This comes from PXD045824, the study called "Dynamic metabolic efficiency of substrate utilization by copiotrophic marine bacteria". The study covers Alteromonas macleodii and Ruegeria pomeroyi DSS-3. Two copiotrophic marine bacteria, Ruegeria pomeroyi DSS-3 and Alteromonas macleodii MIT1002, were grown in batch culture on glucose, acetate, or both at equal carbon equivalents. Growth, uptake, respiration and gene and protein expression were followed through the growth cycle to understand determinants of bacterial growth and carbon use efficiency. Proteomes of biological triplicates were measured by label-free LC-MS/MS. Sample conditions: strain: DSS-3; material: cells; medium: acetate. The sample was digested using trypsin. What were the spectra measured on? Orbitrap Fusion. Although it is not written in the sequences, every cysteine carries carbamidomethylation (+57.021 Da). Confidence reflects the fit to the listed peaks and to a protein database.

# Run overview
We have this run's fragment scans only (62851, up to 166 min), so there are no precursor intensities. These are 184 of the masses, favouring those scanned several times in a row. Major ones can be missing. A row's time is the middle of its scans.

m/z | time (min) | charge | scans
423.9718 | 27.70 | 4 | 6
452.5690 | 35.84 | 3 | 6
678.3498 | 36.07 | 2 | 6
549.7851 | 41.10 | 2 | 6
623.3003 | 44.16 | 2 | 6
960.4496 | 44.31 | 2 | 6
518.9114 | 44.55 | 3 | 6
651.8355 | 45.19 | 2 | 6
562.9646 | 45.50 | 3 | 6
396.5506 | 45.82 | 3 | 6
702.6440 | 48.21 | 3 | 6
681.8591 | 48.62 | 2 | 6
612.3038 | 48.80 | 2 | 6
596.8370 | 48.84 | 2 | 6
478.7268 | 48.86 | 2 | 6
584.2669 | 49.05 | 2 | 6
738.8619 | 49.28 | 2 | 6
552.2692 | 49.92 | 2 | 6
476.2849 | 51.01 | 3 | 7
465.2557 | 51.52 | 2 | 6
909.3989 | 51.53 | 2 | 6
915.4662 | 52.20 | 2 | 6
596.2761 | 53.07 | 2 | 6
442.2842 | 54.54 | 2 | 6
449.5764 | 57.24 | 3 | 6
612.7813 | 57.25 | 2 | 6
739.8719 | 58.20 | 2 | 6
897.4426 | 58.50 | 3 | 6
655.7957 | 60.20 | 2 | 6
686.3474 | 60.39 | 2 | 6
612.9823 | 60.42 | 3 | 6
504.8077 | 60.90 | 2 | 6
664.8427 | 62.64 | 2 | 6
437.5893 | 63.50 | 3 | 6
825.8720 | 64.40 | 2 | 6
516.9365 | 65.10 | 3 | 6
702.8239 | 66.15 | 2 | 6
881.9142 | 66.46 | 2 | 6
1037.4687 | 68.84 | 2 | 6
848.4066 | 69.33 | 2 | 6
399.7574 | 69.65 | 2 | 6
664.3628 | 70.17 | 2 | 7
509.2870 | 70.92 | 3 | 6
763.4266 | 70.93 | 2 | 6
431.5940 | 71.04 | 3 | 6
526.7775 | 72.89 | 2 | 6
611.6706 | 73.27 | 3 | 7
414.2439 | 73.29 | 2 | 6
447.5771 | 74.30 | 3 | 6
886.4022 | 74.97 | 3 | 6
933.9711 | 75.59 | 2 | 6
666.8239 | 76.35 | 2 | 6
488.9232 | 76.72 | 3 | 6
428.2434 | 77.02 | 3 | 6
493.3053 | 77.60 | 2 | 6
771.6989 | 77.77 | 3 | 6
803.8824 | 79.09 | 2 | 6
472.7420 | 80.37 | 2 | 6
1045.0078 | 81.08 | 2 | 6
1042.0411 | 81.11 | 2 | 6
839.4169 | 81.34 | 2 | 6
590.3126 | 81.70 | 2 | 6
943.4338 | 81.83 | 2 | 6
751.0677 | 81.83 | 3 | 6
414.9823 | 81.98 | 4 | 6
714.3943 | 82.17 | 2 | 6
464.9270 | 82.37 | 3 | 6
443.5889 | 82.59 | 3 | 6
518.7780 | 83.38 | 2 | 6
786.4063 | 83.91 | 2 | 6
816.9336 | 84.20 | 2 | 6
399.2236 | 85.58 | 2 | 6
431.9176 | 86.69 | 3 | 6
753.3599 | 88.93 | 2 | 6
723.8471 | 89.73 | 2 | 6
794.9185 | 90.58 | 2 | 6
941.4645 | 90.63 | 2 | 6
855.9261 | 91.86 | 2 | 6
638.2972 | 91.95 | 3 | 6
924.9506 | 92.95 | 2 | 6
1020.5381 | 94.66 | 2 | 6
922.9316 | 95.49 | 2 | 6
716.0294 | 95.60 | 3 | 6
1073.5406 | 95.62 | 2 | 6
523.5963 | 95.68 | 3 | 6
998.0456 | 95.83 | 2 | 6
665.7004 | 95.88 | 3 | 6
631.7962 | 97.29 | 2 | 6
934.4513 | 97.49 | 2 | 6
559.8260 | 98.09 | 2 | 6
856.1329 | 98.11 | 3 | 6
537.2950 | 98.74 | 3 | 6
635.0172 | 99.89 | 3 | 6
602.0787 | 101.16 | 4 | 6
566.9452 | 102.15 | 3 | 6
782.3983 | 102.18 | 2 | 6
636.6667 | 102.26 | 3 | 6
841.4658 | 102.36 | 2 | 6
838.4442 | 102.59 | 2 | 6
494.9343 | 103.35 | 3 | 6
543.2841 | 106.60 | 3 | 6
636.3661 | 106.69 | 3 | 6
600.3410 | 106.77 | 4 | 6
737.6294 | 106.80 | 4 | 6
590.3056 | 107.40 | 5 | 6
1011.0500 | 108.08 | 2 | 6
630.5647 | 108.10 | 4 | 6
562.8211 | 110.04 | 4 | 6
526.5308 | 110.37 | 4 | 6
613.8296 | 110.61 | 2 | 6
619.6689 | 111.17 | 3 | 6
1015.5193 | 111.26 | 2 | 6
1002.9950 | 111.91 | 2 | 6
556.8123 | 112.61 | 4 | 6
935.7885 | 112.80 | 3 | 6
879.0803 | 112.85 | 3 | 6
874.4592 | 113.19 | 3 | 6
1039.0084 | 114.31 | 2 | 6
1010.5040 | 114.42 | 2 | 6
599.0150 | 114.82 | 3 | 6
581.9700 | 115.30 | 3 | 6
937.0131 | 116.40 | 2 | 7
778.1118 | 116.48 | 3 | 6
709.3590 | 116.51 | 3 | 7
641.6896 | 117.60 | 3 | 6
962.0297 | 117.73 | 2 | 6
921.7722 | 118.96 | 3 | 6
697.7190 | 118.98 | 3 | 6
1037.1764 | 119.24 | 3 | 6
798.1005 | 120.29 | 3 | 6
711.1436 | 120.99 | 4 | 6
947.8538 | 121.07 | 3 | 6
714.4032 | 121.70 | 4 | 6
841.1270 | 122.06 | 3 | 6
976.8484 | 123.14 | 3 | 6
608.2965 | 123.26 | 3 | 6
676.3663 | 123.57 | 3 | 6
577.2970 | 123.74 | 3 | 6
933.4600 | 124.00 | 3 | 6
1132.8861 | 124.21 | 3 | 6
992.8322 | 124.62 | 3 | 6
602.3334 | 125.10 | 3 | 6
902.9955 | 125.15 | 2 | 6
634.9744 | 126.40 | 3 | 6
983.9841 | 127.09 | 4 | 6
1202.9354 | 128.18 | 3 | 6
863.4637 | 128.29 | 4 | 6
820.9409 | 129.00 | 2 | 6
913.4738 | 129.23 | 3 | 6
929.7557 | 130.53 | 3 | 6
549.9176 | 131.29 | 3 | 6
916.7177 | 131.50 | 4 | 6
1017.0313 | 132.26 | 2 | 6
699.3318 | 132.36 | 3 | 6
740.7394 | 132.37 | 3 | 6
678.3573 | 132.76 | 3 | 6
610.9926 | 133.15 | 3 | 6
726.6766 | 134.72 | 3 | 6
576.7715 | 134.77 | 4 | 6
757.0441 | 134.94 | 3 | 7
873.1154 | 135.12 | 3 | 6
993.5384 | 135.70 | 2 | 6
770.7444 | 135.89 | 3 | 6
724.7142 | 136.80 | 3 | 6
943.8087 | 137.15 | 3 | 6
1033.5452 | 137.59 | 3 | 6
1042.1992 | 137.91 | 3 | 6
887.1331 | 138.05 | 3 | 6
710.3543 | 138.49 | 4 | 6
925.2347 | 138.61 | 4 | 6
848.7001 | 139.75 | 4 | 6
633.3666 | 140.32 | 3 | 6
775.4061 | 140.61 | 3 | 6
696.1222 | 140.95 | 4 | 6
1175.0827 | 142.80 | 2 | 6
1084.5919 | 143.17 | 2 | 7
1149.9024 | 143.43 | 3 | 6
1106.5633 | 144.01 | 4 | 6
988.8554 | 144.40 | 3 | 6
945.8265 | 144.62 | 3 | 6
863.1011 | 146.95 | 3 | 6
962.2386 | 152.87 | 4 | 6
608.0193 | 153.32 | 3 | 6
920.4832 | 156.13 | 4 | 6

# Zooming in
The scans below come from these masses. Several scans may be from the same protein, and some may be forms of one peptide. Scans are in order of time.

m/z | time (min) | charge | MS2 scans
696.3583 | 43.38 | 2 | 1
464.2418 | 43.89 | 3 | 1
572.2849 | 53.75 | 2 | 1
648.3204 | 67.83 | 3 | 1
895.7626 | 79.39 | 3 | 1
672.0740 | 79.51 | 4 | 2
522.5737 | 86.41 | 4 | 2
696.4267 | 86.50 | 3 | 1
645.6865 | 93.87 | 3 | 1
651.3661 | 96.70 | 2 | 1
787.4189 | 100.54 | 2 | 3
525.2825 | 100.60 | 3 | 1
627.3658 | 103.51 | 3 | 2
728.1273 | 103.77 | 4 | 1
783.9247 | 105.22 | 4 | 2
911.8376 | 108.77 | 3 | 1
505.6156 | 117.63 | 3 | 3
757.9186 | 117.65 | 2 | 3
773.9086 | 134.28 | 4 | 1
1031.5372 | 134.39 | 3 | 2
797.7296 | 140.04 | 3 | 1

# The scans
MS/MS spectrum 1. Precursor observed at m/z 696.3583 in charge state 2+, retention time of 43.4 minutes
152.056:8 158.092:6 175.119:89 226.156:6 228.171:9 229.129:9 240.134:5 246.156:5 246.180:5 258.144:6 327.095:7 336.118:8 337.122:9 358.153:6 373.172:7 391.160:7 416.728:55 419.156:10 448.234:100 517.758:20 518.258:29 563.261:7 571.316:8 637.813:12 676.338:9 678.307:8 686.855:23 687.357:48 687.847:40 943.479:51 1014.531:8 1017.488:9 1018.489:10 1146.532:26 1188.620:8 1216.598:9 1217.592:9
Peak assignments:
ion	m/z
y1 +R	175.119
y2 +A	246.156
y4 +AM	448.234
y5 +D	563.261
y6 +I	676.338
y7^2 +R	416.728
y9^2 +SD	517.758
b2 +VK	228.171
b8	943.479
b9 +A	1014.531
b11 +MA	1216.598
y1-17	158.092
y2-17	229.129
y9-17	1017.488
y10-17	1146.532
y11-17^2	637.813
prec-18^2	686.855
int. KE-18	240.134
int. KE	258.144
y9^2+i	518.258
prec-18^2+i	687.357
y9-17+i	1018.489
b11+i	1217.592
Peptide candidates:
  VKESDRIDAMAR isolated at M+1 [99%]
From: 3-phosphoshikimate 1-carboxyvinyltransferase (aroA, Q5LLK7)

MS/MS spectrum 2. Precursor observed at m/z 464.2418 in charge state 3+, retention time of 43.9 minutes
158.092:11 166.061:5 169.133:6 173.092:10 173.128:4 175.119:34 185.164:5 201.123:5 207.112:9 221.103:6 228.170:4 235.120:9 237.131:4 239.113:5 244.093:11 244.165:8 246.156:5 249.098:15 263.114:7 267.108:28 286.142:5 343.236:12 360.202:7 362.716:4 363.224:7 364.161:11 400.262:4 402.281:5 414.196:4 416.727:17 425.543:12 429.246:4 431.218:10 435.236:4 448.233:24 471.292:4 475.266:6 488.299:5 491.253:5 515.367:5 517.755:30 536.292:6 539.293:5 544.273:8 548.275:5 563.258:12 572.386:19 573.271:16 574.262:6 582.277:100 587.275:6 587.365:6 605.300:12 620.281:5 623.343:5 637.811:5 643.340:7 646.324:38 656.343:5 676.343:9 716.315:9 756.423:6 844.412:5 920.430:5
Peak assignments:
ion	m/z
y1 +R	175.119
y2 +A	246.156
y4 +AM	448.233
y5 +D	563.258
y6 +I	676.343
y7^2 +R	416.727
y9^2 +SD	517.755
y10^2 +E	582.277
y11^2 +K	646.324
y11^3	431.218
b2 +VK	228.170
y1-17	158.092
y10-18^2	573.271
y11-17^2	637.811
Peptide candidates:
  VKESDRIDAMAR [99%]
From: 3-phosphoshikimate 1-carboxyvinyltransferase (aroA, Q5LLK7)

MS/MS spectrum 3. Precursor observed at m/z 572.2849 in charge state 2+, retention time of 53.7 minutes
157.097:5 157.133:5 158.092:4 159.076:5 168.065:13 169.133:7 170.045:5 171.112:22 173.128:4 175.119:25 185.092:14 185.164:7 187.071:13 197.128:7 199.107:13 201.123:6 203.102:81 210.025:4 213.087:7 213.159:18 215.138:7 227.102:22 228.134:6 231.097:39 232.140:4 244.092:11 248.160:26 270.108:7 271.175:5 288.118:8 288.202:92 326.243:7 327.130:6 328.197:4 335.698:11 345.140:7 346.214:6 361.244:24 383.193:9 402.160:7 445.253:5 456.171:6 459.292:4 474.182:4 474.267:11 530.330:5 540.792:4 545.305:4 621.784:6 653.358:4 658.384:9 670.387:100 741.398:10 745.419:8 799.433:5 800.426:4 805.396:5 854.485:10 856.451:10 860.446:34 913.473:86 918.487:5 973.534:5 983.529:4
Peak assignments:
ion	m/z
y1 +R	175.119
y2 +L	288.202
y4 +AD	474.267
y6 +PV	670.387
y6^2	335.698
y7 +E	799.433
y8 +G	856.451
y9 +G	913.473
b2 +TE	231.097
b3 +G	288.118
b4 +G	345.140
b5 +E	474.182
y1-17	158.092
y2-17	271.175
y6-17	653.358
b2-18	213.087
b3-18	270.108
b4-18	327.130
b5-18	456.171
a2	203.102
int. EG-28	159.076
int. PV-28	169.133
int. EG	187.071
int. PV	197.128
int. EP-28	199.107
int. EP	227.102
int. EGG	244.092
int. GEPV	383.193
Peptide candidates:
  TEGGEPVADLR [99%]
From: 3-phosphoshikimate 1-carboxyvinyltransferase (aroA, Q5LLK7)
Further peaks fit a co-eluting peptide: VAIDSGAAIQAK (2+), giving b2 171.112, y4 459.292, y5 530.330, y7 658.384, y8 745.419, y9 860.446, y10 973.534

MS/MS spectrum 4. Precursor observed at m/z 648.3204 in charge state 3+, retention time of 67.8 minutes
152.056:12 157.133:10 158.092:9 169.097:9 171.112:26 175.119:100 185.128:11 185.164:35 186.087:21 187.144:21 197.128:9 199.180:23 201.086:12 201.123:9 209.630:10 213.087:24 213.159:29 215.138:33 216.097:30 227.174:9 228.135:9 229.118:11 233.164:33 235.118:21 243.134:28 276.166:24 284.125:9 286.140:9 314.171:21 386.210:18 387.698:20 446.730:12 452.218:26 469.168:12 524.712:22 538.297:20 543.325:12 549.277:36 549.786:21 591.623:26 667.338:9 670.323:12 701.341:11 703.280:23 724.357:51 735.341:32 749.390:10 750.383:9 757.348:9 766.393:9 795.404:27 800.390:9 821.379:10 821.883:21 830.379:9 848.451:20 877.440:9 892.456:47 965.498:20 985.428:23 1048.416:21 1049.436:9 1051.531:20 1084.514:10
Peak assignments:
ion	m/z
y1 +R	175.119
y3^2 +SR	209.630
y7^2	387.698
y8^2 +E	452.218
y12^2	701.341
y14^2 +EE	830.379
y15^3 +I	591.623
b2 +GL	171.112
y1-17	158.092
y6-17	670.323
y14-18^2	821.379
y14-17^2	821.883
Peptide candidates:
  GLIEEVQRDESGPDSRR [90%]
From: Xylose repressor, putative (SPO0860, Q5LV42)

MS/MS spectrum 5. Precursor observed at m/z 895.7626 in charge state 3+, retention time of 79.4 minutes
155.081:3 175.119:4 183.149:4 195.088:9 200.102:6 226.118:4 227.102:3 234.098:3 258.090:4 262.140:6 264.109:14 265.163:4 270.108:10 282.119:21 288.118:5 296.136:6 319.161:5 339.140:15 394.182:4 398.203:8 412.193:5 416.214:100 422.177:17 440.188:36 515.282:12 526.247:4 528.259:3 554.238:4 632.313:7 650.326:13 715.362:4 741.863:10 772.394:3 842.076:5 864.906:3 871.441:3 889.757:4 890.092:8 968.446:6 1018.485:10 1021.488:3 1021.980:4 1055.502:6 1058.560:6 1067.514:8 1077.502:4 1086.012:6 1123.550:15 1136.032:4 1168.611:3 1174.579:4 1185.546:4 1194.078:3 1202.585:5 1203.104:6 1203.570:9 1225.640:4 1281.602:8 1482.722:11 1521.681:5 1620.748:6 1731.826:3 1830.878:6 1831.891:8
Peak assignments:
ion	m/z
y2 +DK	262.140
y3 +G	319.161
y4 +P	416.214
y5 +V	515.282
y7 +AE	715.362
y12	1168.611
y13 +G	1225.640
y15 +PC	1482.722
y15^2	741.863
y20^2	1018.485
y22^2 +PI	1123.550
y24^2 +GT	1202.585
b3 +SGH	282.119
b4 +G	339.140
b5 +T	440.188
b7 +PI	650.326
b21^2	1021.488
b22^2 +E	1086.012
y4-18	398.203
y24-17^2	1194.078
b3-18	264.109
b5-18	422.177
b7-18	632.313
b12-18	1185.546
a5	412.193
prec-18^3	889.757
prec-17^3	890.092
int. GP	155.081
int. GH	195.088
int. PC	258.090
int. PGD	270.108
int. HGT	296.136
int. PMTSH	554.238
Peptide candidates:
  SGHGTPIPMTSHPCGPLSGVAEVPGDK [99%]
From: 3-phosphoshikimate 1-carboxyvinyltransferase (aroA, Q5LLK7)

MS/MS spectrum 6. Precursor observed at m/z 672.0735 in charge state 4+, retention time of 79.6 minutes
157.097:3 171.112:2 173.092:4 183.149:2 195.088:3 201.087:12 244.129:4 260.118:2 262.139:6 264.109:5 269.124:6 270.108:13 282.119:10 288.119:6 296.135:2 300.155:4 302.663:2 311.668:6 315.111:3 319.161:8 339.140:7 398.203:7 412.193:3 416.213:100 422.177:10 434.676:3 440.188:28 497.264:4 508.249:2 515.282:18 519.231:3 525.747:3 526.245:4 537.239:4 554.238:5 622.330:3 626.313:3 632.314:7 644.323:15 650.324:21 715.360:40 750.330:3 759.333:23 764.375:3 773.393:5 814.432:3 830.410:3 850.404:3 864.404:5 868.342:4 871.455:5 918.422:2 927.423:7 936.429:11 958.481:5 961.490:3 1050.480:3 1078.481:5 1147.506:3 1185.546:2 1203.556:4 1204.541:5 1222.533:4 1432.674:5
Same neutral mass as scan 5, at another charge and at about the same time. Shared peaks include scan 5's b4, b5, b7, y2, y3, y4, y5 and y7.
Peak assignments:
ion	m/z
y2 +DK	262.139
y3 +G	319.161
y4 +P	416.213
y5 +V	515.282
y6 +E	644.323
y7 +A	715.360
y8 +V	814.432
y9 +G	871.455
y10 +S	958.481
b3 +SGH	282.119
b4 +G	339.140
b5 +T	440.188
b6 +P	537.239
b6^2	269.124
b7 +I	650.324
b12	1203.556
b15^2 +PCG	759.333
b17^2 +PL	864.404
b19^2 +SG	936.429
y2-18	244.129
y4-18	398.203
y6-18	626.313
b3-18	264.109
b5-18	422.177
b6-18	519.231
b6-18^2	260.118
b7-18	632.314
b12-18	1185.546
b15-18^2	750.330
b19-18^2	927.423
a5	412.193
a7	622.330
int. GV	157.097
int. VA	171.112
int. AE-28	173.092
int. GH	195.088
int. AE	201.087
int. PGD	270.108
int. HGT	296.135
int. VAE	300.155
int. PCG	315.111
int. PMTSH	554.238
Peptide candidates:
  SGHGTPIPMTSHPCGPLSGVAEVPGDK [99%]
From: 3-phosphoshikimate 1-carboxyvinyltransferase (aroA, Q5LLK7)

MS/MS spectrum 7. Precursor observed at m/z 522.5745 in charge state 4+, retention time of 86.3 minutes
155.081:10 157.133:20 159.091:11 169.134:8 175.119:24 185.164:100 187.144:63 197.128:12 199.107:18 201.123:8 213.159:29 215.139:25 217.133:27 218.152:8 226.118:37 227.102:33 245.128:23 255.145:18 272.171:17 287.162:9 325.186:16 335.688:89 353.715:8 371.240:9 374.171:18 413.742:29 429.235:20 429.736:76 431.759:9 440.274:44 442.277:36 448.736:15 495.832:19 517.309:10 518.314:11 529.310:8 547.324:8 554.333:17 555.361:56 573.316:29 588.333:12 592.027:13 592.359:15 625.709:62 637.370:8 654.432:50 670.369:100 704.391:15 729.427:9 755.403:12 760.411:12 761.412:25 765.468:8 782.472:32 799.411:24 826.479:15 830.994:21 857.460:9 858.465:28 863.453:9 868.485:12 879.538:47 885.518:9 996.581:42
Peak assignments:
ion	m/z
y1 +R	175.119
y2 +P	272.171
y3 +V	371.240
y4 +A	442.277
y5 +I	555.361
y6 +V	654.432
y8 +PQ	879.538
y8^2	440.274
y15^2	830.994
y15^3	554.333
y16^3 +L	592.027
y17^3 +T	625.709
b2 +VI	213.159
y2-17	255.145
y7-17	765.468
y8-17^2	431.759
a2	185.164
prec-17^4	518.314
int. PQV	325.186
y16^3+i	592.359
Peptide candidates:
  VITLTGRPELKPQVIAVPR [99%]
From: 3-phosphoshikimate 1-carboxyvinyltransferase (aroA, Q5LLK7)

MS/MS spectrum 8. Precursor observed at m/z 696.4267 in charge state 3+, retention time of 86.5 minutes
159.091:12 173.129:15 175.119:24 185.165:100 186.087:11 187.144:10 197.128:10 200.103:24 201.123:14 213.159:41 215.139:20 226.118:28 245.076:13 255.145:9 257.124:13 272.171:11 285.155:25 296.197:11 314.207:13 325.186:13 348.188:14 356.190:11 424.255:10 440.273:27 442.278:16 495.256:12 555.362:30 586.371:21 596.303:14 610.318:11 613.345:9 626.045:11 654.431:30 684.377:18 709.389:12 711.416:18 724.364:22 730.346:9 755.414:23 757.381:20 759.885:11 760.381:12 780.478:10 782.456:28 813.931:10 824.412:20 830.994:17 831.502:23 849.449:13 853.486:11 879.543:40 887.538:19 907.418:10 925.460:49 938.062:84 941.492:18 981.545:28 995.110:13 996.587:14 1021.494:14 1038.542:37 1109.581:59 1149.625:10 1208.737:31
The same neutral mass as scan 7, in a different charge state and at about the same time. Recurring here: that scan's y1, y2, y4, y5, y6, y8, y8^2 and y15^2.
Peak assignments:
ion	m/z
y1 +R	175.119
y2 +P	272.171
y4 +AV	442.278
y5 +I	555.362
y6 +V	654.431
y8 +PQ	879.543
y8^2	440.273
y14^2	780.478
y15^2 +T	830.994
y16^2 +L	887.538
y17^2 +T	938.062
b2 +VI	213.159
b3 +T	314.207
b11	1208.737
y2-17	255.145
b3-18	296.197
a2	185.165
int. PQV	325.186
y15^2+i	831.502
Peptide candidates:
  VITLTGRPELKPQVIAVPR [99%]
From: 3-phosphoshikimate 1-carboxyvinyltransferase (aroA, Q5LLK7)
Further peaks fit a co-eluting peptide: VGQALTDLTFSNK (2+), giving b3 285.155, y3 348.188, b4 356.190, y4 495.256, y5 596.303, y6 709.389, y7 824.412, y8 925.460, y9 1038.542, y10 1109.581

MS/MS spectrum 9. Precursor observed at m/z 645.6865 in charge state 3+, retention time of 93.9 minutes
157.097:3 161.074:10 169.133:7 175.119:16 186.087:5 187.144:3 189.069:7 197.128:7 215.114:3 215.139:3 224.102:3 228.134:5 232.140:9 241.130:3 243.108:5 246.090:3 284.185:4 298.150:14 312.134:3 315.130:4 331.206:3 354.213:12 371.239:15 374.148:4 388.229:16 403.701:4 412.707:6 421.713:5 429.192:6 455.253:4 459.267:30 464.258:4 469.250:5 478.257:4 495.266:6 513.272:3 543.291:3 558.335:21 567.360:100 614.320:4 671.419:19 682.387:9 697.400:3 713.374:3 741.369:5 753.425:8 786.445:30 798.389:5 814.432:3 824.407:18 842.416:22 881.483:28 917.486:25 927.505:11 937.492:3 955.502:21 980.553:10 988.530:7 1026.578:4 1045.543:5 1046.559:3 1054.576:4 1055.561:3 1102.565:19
Peak assignments:
ion	m/z
y1 +R	175.119
y3 +PV	371.239
y5 +PV	567.360
y5^2	284.185
y6 +D	682.387
y7 +A	753.425
y9 +GA	881.483
y10 +V	980.553
b5	513.272
b7 +PM	741.369
b8 +T	842.416
b8^2	421.713
b9 +I	955.502
b9^2	478.257
b10 +V	1054.576
y3-17	354.213
b5-18	495.266
b8-18	824.407
b8-18^2	412.707
b9-18	937.492
b9-18^2	469.250
a7	713.374
a9	927.505
a10	1026.578
int. VG	157.097
int. PV-28	169.133
int. TI-28	187.144
int. PV	197.128
int. TI	215.139
int. VGA	228.134
int. GAAD	315.130
Peptide candidates:
  EGGRLPMTIVGAADPVPVR [99%]
From: 3-phosphoshikimate 1-carboxyvinyltransferase (aroA, Q5LLK7)
Further peaks fit a co-eluting peptide: GMGGAMDLVAGVGR (2+), giving b2 189.069, y2 232.140, b3 246.090, y3 331.206, b5 374.148, y4 388.229, y5 459.267, y6 558.335, y7 671.419, y8 786.445, y9 917.486, y10 988.530, y11 1045.543, y12 1102.565

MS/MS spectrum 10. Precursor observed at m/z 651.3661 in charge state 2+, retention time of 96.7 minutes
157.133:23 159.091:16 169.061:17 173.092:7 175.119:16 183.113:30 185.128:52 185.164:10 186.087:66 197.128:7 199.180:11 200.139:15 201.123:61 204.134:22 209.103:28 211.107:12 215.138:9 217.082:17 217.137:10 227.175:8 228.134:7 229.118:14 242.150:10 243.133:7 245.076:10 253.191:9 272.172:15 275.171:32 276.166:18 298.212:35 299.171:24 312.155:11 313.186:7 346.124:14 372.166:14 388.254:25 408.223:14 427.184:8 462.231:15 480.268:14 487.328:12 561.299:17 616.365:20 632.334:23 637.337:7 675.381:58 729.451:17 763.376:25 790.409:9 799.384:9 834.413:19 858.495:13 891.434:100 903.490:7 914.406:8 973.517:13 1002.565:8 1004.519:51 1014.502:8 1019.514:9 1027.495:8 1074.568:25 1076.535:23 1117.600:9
Peak assignments:
ion	m/z
y1 +R	175.119
y2 +T	276.166
y4 +GE	462.231
y5 +V	561.299
y6 +A	632.334
y7 +M	763.376
y8 +A	834.413
y9 +G	891.434
y10 +L	1004.519
y11 +I	1117.600
b2 +AL	185.128
b3 +I	298.212
a2	157.133
int. AVG	228.134
int. LGA	242.150
Peptide candidates:
  ALILGAMAVGETR [99%]
From: 3-phosphoshikimate 1-carboxyvinyltransferase (aroA, Q5LLK7)
Further peaks fit a co-eluting peptide: EVTDELEVLAGK (2+), giving y2 204.134, b2 229.118, y3 275.171, y4 388.254, y6 616.365, y7 729.451, y8 858.495, y9 973.517, y10 1074.568

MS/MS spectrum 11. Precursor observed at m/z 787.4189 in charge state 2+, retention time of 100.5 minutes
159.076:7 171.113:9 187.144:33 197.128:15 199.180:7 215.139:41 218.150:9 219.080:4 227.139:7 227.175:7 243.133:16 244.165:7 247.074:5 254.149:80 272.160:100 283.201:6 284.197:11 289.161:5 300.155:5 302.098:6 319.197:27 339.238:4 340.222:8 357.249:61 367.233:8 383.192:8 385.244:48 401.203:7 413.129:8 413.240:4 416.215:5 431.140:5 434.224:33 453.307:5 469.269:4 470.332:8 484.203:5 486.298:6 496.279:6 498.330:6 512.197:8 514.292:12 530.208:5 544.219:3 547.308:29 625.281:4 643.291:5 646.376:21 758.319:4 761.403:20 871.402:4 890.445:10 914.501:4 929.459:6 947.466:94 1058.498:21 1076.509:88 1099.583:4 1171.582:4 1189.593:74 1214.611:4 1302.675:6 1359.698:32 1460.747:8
Peak assignments:
ion	m/z
y2 +AK	218.150
y3 +T	319.197
y4 +D	434.224
y5 +L	547.308
y6 +V	646.376
y7 +D	761.403
y8 +E	890.445
y9 +G	947.466
y10 +E	1076.509
y11 +L	1189.593
y12 +L	1302.675
y13 +G	1359.698
y14 +T	1460.747
b2 +IT	215.139
b3 +G	272.160
b4 +L	385.244
b5 +L	498.330
y4-18	416.215
y9-18	929.459
y10-18	1058.498
y11-18	1171.582
b2-18	197.128
b3-18	254.149
b4-18	367.233
a2	187.144
a3	244.165
a4	357.249
a5	470.332
int. TG	159.076
int. GL	171.113
int. LL-28	199.180
int. LL	227.175
int. LE	243.133
int. GLL	284.197
int. LEG	300.155
int. GED	302.098
int. LDTA	401.203
int. GLLE	413.240
int. EGED	431.140
Peptide candidates:
  ITGLLEGEDVLDTAK [99%]
From: 3-phosphoshikimate 1-carboxyvinyltransferase (aroA, Q5LLK7)

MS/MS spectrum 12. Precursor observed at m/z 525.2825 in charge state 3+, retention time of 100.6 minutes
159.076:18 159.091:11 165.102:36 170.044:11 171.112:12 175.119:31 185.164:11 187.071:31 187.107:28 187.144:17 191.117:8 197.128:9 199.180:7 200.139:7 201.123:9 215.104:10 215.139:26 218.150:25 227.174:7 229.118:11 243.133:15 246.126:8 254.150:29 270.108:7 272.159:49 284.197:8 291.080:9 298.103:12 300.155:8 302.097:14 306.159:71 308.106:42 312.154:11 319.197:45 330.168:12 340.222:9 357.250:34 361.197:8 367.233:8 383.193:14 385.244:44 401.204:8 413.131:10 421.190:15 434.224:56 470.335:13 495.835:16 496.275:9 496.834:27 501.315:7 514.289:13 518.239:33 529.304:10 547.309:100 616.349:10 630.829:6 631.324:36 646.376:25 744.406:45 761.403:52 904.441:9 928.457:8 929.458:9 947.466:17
Same neutral mass as scan 11, in a different charge state and at about the same time. Recurring here: that scan's b4, y2, y3, y4, y5, y6, y7 and y9.
Peak assignments:
ion	m/z
y2 +AK	218.150
y3 +T	319.197
y4 +D	434.224
y5 +L	547.309
y6 +V	646.376
y7 +D	761.403
y9 +GE	947.466
b2 +IT	215.139
b3 +G	272.159
b4 +L	385.244
b9	928.457
y2-18	200.139
y2-17	201.123
y9-18	929.458
b2-18	197.128
b3-18	254.150
b4-18	367.233
a2	187.144
a4	357.250
int. TG	159.076
int. GL	171.112
int. EG	187.071
int. DV-28	187.107
int. LL-28	199.180
int. DV	215.104
int. LL	227.174
int. LD	229.118
int. LE	243.133
int. GLL	284.197
int. LEG	300.155
int. GED	302.097
int. LDT-18	312.154
int. LDT	330.168
int. LDTA	401.204
Peptide candidates:
  ITGLLEGEDVLDTAK [98%]
From: 3-phosphoshikimate 1-carboxyvinyltransferase (aroA, Q5LLK7)
Further peaks fit a co-eluting peptide: FCIIPDMR (2+), giving y1 175.119, y2 306.159, b2 308.106, b3 421.190, y4 518.239, b5 631.324, y6 744.406, y7 904.441

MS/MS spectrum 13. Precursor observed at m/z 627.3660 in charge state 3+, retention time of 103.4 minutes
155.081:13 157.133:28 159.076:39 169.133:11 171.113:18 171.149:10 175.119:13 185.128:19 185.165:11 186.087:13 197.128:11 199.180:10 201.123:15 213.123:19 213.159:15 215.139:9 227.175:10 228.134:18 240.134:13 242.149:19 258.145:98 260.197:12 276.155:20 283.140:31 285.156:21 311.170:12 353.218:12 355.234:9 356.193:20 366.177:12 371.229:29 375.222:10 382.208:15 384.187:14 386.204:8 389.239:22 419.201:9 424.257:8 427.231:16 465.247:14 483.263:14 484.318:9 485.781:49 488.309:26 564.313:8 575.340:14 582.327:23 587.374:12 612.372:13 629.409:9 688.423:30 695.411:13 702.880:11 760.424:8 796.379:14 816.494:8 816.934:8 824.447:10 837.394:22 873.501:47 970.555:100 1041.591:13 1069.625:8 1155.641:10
Peak assignments:
ion	m/z
y2 +EK	276.155
y3 +I	389.239
y4 +V	488.309
y5 +V	587.374
y6 +T	688.423
y8 +GQ	873.501
y9 +P	970.555
y9^2	485.781
y10 +A	1041.591
y11 +N	1155.641
b2 +SA	159.076
b3 +V	258.145
b4 +L	371.229
b5 +L	484.318
b7 +AG	612.372
b3-18	240.134
b4-18	353.218
int. PG	155.081
int. LA-28	157.133
int. AV	171.113
int. LA	185.128
int. VL-28	185.165
int. NA	186.087
int. LL-28	199.180
int. TV	201.123
int. VL	213.159
int. LL	227.175
int. LN	228.134
int. LAG	242.149
int. NAP	283.140
int. GLN	285.156
int. LLAG	355.234
int. AGLN	356.193
int. PGQT	384.187
int. GQTV	386.204
int. PGQTVV	582.327
Peptide candidates:
  SAVLLAGLNAPGQTVVIEK [99%]
From: 3-phosphoshikimate 1-carboxyvinyltransferase (aroA, Q5LLK7)

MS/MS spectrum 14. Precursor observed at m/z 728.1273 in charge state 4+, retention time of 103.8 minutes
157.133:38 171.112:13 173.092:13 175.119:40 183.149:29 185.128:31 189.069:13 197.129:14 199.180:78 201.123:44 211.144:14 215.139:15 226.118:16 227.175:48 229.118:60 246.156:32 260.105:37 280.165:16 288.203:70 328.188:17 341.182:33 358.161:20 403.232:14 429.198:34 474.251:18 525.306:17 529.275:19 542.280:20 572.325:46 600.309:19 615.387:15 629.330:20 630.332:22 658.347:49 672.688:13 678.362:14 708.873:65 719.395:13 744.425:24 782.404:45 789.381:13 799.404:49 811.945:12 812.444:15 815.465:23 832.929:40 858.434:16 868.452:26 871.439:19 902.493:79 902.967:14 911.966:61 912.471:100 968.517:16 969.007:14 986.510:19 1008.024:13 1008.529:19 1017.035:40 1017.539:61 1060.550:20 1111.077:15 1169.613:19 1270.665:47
Peak assignments:
ion	m/z
y1 +R	175.119
y2 +A	246.156
y4 +PM	474.251
y10^2	572.325
y12^2 +GD	658.347
y13^2 +T	708.873
y14^2 +F	782.404
y15^2 +T	832.929
y16^2 +A	868.452
y17^2 +S	911.966
y18^2 +I	968.517
y19^2 +P	1017.035
y19^3	678.362
y20^2 +S	1060.550
y21^2 +T	1111.077
b2 +LI	227.175
y4-17^2	229.118
y17-18^2	902.967
y19-18^2	1008.024
y19-17^2	1008.529
a2	199.180
int. AT	173.092
int. PI-28	183.149
int. MG	189.069
int. IS	201.123
int. PI	211.144
int. MGA	260.105
y17^2+i	912.471
y19^2+i	1017.539
Peptide candidates:
  LIMGAMATSPISATFTGDASLNKRPMAR isolated at M+1 [99%]
From: 3-phosphoshikimate 1-carboxyvinyltransferase (aroA, Q5LLK7)

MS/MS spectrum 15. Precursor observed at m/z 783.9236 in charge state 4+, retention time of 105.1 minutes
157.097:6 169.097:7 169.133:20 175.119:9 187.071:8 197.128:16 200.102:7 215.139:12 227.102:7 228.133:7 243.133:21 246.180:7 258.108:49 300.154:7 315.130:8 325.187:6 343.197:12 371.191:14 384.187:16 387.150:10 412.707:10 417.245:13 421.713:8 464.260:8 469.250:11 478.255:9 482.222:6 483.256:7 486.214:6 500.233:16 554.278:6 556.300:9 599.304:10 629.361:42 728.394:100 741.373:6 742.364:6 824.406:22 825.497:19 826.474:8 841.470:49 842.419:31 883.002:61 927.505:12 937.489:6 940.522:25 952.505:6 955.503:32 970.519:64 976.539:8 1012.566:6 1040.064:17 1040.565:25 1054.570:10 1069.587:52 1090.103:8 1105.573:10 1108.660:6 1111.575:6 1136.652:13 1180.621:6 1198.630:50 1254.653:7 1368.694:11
Compared with scan 9, this peptide measures about 1197.63 Da heavier. The peaks in common include that scan's b7, b8, b8^2, b9, b9^2 and b10. Moved by the same mass, divided by the ion's charge: scan 9's y5^2 to 883.002 (y16^2 here).
Peak assignments:
ion	m/z
y2 +VK	246.180
y6	629.361
y16^2	883.002
y17^2 +D	940.522
y20^2 +GAA	1040.064
b2 +EG	187.071
b7	741.373
b7^2	371.191
b8 +T	842.419
b8^2	421.713
b9 +I	955.503
b9^2	478.255
b10 +V	1054.570
b11^2 +G	556.300
b14 +AAD	1368.694
b8-18	824.406
b8-18^2	412.707
b9-18	937.489
b9-18^2	469.250
a9	927.505
int. VG	157.097
int. PV-28	169.133
int. PV	197.128
int. AQ	200.102
int. TI	215.139
int. QV	228.133
int. AAD	258.108
int. GAAD	315.130
int. PSAQ	384.187
int. PSAQV	483.256
y20^2+i	1040.565
Peptide candidates:
  EGGRLPMTIVGAADPVPVRYEVPVPSAQVK [90%]
From: 3-phosphoshikimate 1-carboxyvinyltransferase (aroA, Q5LLK7)

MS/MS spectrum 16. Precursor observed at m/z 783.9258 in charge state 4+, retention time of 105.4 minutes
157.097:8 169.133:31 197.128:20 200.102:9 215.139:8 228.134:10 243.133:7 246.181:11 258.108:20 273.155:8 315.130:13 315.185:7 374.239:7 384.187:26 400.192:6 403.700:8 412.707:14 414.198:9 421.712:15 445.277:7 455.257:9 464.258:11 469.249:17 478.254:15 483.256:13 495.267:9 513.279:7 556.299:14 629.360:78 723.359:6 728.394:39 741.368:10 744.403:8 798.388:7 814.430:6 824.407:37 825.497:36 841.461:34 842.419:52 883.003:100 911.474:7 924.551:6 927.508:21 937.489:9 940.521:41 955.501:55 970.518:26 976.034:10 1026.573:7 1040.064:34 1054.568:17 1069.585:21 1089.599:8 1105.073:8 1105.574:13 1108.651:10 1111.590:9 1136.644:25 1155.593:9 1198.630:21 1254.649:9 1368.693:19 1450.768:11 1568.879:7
The same precursor as scan 15 and at about the same time. Recurring here: scan 15's b10, b11^2, b14, y2, y6, y16^2, y17^2 and y20^2.
Peak assignments:
ion	m/z
y2 +VK	246.181
y3 +Q	374.239
y4 +A	445.277
y6 +PS	629.360
y6^2	315.185
y9 +VPV	924.551
y14	1568.879
y16^2 +PV	883.003
y17^2 +D	940.521
y18^2 +A	976.034
y20^2 +GA	1040.064
y21^2 +V	1089.599
b4	400.192
b5 +L	513.279
b7 +PM	741.368
b8 +T	842.419
b8^2	421.712
b9 +I	955.501
b9^2	478.254
b10 +V	1054.568
b11 +G	1111.590
b11^2	556.299
b14 +AAD	1368.693
b21^2	1105.073
b5-18	495.267
b7-18	723.359
b8-18	824.407
b8-18^2	412.707
b9-18	937.489
b9-18^2	469.249
a9	927.508
a10	1026.573
int. VG	157.097
int. PV-28	169.133
int. PV	197.128
int. AQ	200.102
int. TI	215.139
int. QV	228.134
int. AAD	258.108
int. GAAD	315.130
int. PSAQ	384.187
int. PSAQV	483.256
int. PVRYEV	744.403
b21^2+i	1105.574
Peptide candidates:
  EGGRLPMTIVGAADPVPVRYEVPVPSAQVK [99%]
From: 3-phosphoshikimate 1-carboxyvinyltransferase (aroA, Q5LLK7)

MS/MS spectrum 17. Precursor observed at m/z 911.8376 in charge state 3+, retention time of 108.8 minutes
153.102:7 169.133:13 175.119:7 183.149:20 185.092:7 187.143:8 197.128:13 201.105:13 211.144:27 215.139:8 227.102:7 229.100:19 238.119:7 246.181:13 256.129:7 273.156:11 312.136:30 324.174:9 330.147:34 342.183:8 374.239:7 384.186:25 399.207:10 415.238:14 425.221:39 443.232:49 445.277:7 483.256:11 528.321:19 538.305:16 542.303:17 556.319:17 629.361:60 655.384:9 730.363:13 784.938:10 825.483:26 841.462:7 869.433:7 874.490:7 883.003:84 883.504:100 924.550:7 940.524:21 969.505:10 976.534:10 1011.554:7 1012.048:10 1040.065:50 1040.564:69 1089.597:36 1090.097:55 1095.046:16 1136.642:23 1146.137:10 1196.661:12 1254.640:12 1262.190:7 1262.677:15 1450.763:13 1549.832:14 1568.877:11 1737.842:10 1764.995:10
Relative to scan 15, this peptide measures about 399.17 Da lighter. Recurring here: scan 15's y2, y6, y16^2, y17^2 and y20^2. Shifted by that mass: scan 15's b9 to 556.319 (b5 here), b10 to 655.384 (b6 here), b14 to 969.505 (b10 here).
Peak assignments:
ion	m/z
y2 +VK	246.181
y3 +Q	374.239
y4 +A	445.277
y6 +PS	629.361
y8 +PV	825.483
y9 +V	924.550
y14	1568.877
y14^2	784.938
y16 +PV	1764.995
y16^2	883.003
y17^2 +D	940.524
y19^2 +AA	1011.554
y20^2 +G	1040.065
y21^2 +V	1089.597
y22^2 +I	1146.137
y23^2 +T	1196.661
y24^2 +M	1262.190
b2 +LP	211.144
b3 +M	342.183
b4 +T	443.232
b5 +I	556.319
b6 +V	655.384
b10	969.505
b13 +PVP	1262.677
y16-17^2	874.490
b3-18	324.174
b4-18	425.221
b5-18	538.305
a2	183.149
a4	415.238
a5	528.321
int. PV-28	169.133
int. PS	185.092
int. TI-28	187.143
int. PV	197.128
int. PM-28	201.105
int. TI	215.139
int. PM	229.100
int. PSA-18	238.119
int. PSA	256.129
int. PMT-18	312.136
int. PMT	330.147
int. PSAQ	384.186
int. PSAQV	483.256
int. PMTIV	542.303
y16^2+i	883.504
y19^2+i	1012.048
y20^2+i	1040.564
y21^2+i	1090.097
Peptide candidates:
  LPMTIVGAADPVPVRYEVPVPSAQVK [99%]
From: 3-phosphoshikimate 1-carboxyvinyltransferase (aroA, Q5LLK7)

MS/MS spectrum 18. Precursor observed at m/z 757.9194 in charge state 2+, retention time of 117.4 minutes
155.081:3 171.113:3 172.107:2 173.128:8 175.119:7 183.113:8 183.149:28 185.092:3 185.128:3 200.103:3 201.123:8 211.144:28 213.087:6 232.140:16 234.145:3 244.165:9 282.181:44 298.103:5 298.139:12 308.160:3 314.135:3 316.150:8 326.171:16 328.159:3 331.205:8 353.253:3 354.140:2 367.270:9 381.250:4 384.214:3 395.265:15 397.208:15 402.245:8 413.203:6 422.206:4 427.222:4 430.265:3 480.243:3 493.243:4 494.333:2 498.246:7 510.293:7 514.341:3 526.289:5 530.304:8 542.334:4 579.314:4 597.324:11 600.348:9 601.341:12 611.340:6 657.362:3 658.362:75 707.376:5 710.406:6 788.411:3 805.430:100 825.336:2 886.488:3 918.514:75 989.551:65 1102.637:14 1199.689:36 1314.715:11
Peak assignments:
ion	m/z
y1 +R	175.119
y2 +G	232.140
y3 +V	331.205
y4 +A	402.245
y5 +Q	530.304
y6 +A	601.341
y7 +G	658.362
y8 +F	805.430
y9 +L	918.514
y10 +A	989.551
y11 +L	1102.637
y12 +P	1199.689
y12^2	600.348
y13 +D	1314.715
b2 +VT	201.123
b3 +D	316.150
b4 +P	413.203
b5 +L	526.289
b6 +A	597.324
b7 +L	710.406
y8-17	788.411
b2-18	183.113
b3-18	298.139
b6-18	579.314
a2	173.128
int. AV	171.113
int. AQ-28	172.107
int. PL-28	183.149
int. DP-28	185.092
int. LA	185.128
int. AQ	200.103
int. PL	211.144
int. DP	213.087
int. PLA	282.181
int. TDP	314.135
int. DPL	326.171
int. GAQA	328.159
int. PLAL	395.265
int. DPLA	397.208
int. PLALF	542.334
Peptide candidates:
  VTDPLALFGAQAVGR [99%]
From: 3-phosphoshikimate 1-carboxyvinyltransferase (aroA, Q5LLK7)

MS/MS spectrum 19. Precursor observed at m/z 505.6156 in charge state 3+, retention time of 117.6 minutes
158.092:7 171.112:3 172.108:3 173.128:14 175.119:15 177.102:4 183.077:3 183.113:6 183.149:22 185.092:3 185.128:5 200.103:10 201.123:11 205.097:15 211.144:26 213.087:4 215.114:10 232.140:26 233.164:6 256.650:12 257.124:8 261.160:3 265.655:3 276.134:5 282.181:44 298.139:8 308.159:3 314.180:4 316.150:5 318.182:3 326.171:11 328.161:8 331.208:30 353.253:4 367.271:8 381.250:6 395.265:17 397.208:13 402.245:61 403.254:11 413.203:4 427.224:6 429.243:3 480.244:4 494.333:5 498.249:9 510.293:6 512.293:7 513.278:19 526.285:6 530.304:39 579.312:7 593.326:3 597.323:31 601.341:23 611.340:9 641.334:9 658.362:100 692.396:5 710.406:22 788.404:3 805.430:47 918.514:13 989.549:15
Same neutral mass as scan 18, in a different charge state and at about the same time. Shared peaks include scan 18's y3, y4, y5, y6, y7, y8, y9 and y10.
Peak assignments:
ion	m/z
y1 +R	175.119
y2 +G	232.140
y3 +V	331.208
y4 +A	402.245
y5 +Q	530.304
y5^2	265.655
y6 +A	601.341
y7 +G	658.362
y8 +F	805.430
y9 +L	918.514
y10 +A	989.549
b2 +VT	201.123
b3 +D	316.150
b4 +P	413.203
b5 +L	526.285
b6 +A	597.323
b7 +L	710.406
y1-17	158.092
y2-17	215.114
y3-17	314.180
y5-17	513.278
y7-17	641.334
y8-17	788.404
b2-18	183.113
b3-18	298.139
b6-18	579.312
b7-18	692.396
a2	173.128
int. AV	171.112
int. AQ-28	172.108
int. FG-28	177.102
int. PL-28	183.149
int. DP-28	185.092
int. LA	185.128
int. AQ	200.103
int. FG	205.097
int. PL	211.144
int. DP	213.087
int. LF-28	233.164
int. GAQ	257.124
int. LF	261.160
int. FGA	276.134
int. PLA	282.181
int. LFG	318.182
int. DPL	326.171
int. GAQA	328.161
int. PLAL	395.265
int. DPLA	397.208
Peptide candidates:
  VTDPLALFGAQAVGR [99%]
From: 3-phosphoshikimate 1-carboxyvinyltransferase (aroA, Q5LLK7)

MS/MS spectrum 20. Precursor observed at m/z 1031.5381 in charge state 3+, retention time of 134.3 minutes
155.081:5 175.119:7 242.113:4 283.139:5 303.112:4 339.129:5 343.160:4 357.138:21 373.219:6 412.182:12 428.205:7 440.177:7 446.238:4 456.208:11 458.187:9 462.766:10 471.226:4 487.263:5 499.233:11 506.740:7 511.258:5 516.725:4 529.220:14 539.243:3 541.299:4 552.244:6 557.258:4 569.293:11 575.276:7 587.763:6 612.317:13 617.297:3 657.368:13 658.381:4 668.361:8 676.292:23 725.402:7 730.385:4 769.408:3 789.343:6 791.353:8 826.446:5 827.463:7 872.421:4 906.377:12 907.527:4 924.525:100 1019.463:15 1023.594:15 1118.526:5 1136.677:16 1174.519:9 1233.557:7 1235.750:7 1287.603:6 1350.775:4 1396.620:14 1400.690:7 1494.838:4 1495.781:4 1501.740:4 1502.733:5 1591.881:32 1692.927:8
Peak assignments:
ion	m/z
y1 +R	175.119
y3 +PT	373.219
y4 +N	487.263
y6 +GL	657.368
y9 +PGI	924.525
y9^2	462.766
y10 +V	1023.594
y11 +L	1136.677
y12 +V	1235.750
y13 +D	1350.775
y15 +GS	1494.838
y16 +P	1591.881
y17 +T	1692.927
b5	458.187
b6 +A	529.220
b7 +F	676.292
b9 +PV	872.421
b12 +CAA	1174.519
b13 +L	1287.603
b14 +I	1400.690
b15 +T	1501.740
b5-18	440.177
int. PG	155.081
int. PGS	242.113
int. CAA	303.112
int. PSSA	343.160
int. PGSD	357.138
int. PGSDV	456.208
int. PVCAA	499.233
int. PGSDVL	569.293
int. PVCAAL	612.317
b15+i	1502.733
Peptide candidates:
  DPSSAAFPVCAALITPGSDVLVPGIGLNPTR [99%]
From: 3-phosphoshikimate 1-carboxyvinyltransferase (aroA, Q5LLK7)
Further peaks fit a co-eluting peptide: ATLEMALMGDGVPANEVYDVLDTDEGVDR (3+), giving y4 446.238, y5 575.276, b6 617.297, b7 730.385, y7 791.353, y8 906.377, y9 1019.463, y10 1118.526, y11 1233.557, y12 1396.620

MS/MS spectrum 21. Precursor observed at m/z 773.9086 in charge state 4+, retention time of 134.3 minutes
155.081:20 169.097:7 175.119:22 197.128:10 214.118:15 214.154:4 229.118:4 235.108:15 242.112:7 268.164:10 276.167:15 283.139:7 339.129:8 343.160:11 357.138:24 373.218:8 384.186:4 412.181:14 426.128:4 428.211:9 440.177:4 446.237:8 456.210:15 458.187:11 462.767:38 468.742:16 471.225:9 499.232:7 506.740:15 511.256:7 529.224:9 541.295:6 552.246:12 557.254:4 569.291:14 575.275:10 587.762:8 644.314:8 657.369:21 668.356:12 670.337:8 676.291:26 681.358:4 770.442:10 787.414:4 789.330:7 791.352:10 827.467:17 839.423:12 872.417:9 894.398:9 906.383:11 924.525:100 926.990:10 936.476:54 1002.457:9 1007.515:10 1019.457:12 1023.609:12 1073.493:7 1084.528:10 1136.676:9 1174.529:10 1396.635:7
Same neutral mass as scan 20, at another charge and at about the same time. Shared peaks include scan 20's b12, y1, y3, y6, y9, y9^2, y10 and y11.
Peak assignments:
ion	m/z
y1 +R	175.119
y2 +T	276.167
y3 +P	373.218
y6 +GLN	657.369
y7 +I	770.442
y8 +G	827.467
y9 +P	924.525
y9^2	462.767
y10 +V	1023.609
y11 +L	1136.676
b5	458.187
b6 +A	529.224
b7 +F	676.291
b9 +PV	872.417
b12 +CAA	1174.529
b5-18	440.177
int. PGS	242.112
int. PGI	268.164
int. PSSA	343.160
int. PGSD	357.138
int. PGSDV	456.210
int. PVCAA	499.232
int. PGSDVL	569.291
Peptide candidates:
  DPSSAAFPVCAALITPGSDVLVPGIGLNPTR [90%]
From: 3-phosphoshikimate 1-carboxyvinyltransferase (aroA, Q5LLK7)
Further peaks fit a co-eluting peptide: ATLEMALMGDGVPANEVYDVLDTDEGVDR (4+), giving y4 446.237, y5 575.275, y7 791.352, y8 906.383, y9 1019.457

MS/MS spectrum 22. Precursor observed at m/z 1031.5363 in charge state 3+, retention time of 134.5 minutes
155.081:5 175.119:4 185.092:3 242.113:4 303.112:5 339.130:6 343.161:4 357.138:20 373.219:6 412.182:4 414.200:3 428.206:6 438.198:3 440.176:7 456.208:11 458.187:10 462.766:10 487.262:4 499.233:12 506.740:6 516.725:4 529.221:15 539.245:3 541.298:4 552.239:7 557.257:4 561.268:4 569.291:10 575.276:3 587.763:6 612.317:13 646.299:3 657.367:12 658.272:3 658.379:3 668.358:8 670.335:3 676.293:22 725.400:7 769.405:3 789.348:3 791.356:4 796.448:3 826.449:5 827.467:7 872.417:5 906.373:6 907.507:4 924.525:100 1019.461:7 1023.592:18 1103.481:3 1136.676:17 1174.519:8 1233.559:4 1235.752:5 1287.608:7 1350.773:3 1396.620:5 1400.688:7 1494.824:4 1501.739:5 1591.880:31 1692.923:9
The same precursor as scan 20 and at about the same time. Recurring here: scan 20's y9^2, y10, y11, y12, y13, y15, y16 and y17.
Peak assignments:
ion	m/z
y1 +R	175.119
y3 +PT	373.219
y4 +N	487.262
y6 +GL	657.367
y8 +GI	827.467
y9 +P	924.525
y9^2	462.766
y10 +V	1023.592
y11 +L	1136.676
y12 +V	1235.752
y13 +D	1350.773
y15 +GS	1494.824
y16 +P	1591.880
y16^2	796.448
y17 +T	1692.923
b5	458.187
b6 +A	529.221
b7 +F	676.293
b9 +PV	872.417
b11 +CA	1103.481
b12 +A	1174.519
b13 +L	1287.608
b14 +I	1400.688
b15 +T	1501.739
b5-18	440.176
a2	185.092
int. PG	155.081
int. PGS	242.113
int. CAA	303.112
int. PSSA	343.161
int. PGSD	357.138
int. PSSAA	414.200
int. PGSDV	456.208
int. PVCAA	499.233
int. PSSAAF	561.268
int. PGSDVL	569.291
int. PVCAAL	612.317
Peptide candidates:
  DPSSAAFPVCAALITPGSDVLVPGIGLNPTR [99%]
From: 3-phosphoshikimate 1-carboxyvinyltransferase (aroA, Q5LLK7)
Further peaks fit a co-eluting peptide: ATLEMALMGDGVPANEVYDVLDTDEGVDR (3+), giving y5 575.276, y7 791.356, y8 906.373, y9 1019.461, y11 1233.559, y12 1396.620

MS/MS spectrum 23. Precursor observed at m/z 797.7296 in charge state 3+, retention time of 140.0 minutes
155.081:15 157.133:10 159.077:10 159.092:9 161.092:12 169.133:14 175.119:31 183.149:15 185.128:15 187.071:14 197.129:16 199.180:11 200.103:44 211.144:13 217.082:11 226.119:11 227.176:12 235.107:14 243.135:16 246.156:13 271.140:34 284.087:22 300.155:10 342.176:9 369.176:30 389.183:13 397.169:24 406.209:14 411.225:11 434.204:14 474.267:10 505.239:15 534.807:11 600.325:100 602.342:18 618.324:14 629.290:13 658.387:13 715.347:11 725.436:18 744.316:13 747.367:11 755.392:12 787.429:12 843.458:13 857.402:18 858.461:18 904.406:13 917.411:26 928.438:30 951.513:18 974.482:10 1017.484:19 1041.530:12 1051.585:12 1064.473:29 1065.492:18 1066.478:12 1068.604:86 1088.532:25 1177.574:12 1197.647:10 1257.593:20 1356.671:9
Peak assignments:
ion	m/z
y2 +AA	161.092
y8	904.406
y9 +L	1017.484
b3 +GAA	200.103
b4 +A	271.140
b5 +Y	434.204
b6 +A	505.239
b7 +L	618.324
b8 +E	747.367
b14-18	1356.671
a5	406.209
int. ALD	300.155
Peptide candidates:
  GAAAYALEQVSELALDRLDEDAA [99%]
From: Xylose repressor, putative (SPO0860, Q5LV42)
Further peaks fit a co-eluting peptide: LLEGVAGDPVVYLFSDDPAWAR (3+), giving y1 175.119, b2 227.176, y2 246.156, y5 600.325, y6 715.347, b8 755.392, y8 917.411, b10 951.513, y9 1064.473

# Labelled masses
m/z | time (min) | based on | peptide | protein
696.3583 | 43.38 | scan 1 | VKESDRIDAMAR isolated at M+1 | aroA
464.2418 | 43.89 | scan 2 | VKESDRIDAMAR | aroA
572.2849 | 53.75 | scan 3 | TEGGEPVADLR | aroA
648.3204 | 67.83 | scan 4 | GLIEEVQRDESGPDSRR | Xylose repressor, putative (Q5LV42)
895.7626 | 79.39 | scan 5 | SGHGTPIPMTSHPCGPLSGVAEVPGDK | aroA
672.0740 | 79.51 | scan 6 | SGHGTPIPMTSHPCGPLSGVAEVPGDK | aroA
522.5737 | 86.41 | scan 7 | VITLTGRPELKPQVIAVPR | aroA
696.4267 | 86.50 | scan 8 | VITLTGRPELKPQVIAVPR | aroA
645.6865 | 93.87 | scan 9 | EGGRLPMTIVGAADPVPVR | aroA
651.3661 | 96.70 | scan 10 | ALILGAMAVGETR | aroA
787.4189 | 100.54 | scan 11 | ITGLLEGEDVLDTAK | aroA
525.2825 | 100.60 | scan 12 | ITGLLEGEDVLDTAK | aroA
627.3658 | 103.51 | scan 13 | SAVLLAGLNAPGQTVVIEK | aroA
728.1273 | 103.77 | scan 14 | LIMGAMATSPISATFTGDASLNKRPMAR isolated at M+1 | aroA
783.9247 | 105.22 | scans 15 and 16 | EGGRLPMTIVGAADPVPVRYEVPVPSAQVK | aroA
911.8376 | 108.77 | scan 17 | LPMTIVGAADPVPVRYEVPVPSAQVK | aroA
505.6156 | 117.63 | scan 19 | VTDPLALFGAQAVGR | aroA
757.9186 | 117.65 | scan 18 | VTDPLALFGAQAVGR | aroA
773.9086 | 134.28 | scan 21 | DPSSAAFPVCAALITPGSDVLVPGIGLNPTR | aroA
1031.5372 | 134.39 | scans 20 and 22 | DPSSAAFPVCAALITPGSDVLVPGIGLNPTR | aroA
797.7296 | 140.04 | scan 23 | GAAAYALEQVSELALDRLDEDAA | Xylose repressor, putative (Q5LV42)

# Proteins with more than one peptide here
- Scans 1, 2, 3, 5, 6, 7, 8, 9, 10, 11, 12, 13, 14, 15, 16, 17, 18, 19, 20, 21 and 22: 13 peptides of 3-phosphoshikimate 1-carboxyvinyltransferase (aroA, Q5LLK7). These scans cover residues 2-28, 34-61, 106-197, 225-274, 295-305 and 353-364 of its 448 residues.
- Scans 4 and 23: 2 peptides of Xylose repressor, putative (SPO0860, Q5LV42). These scans cover residues 47-63 and 376-398 of its 398 residues.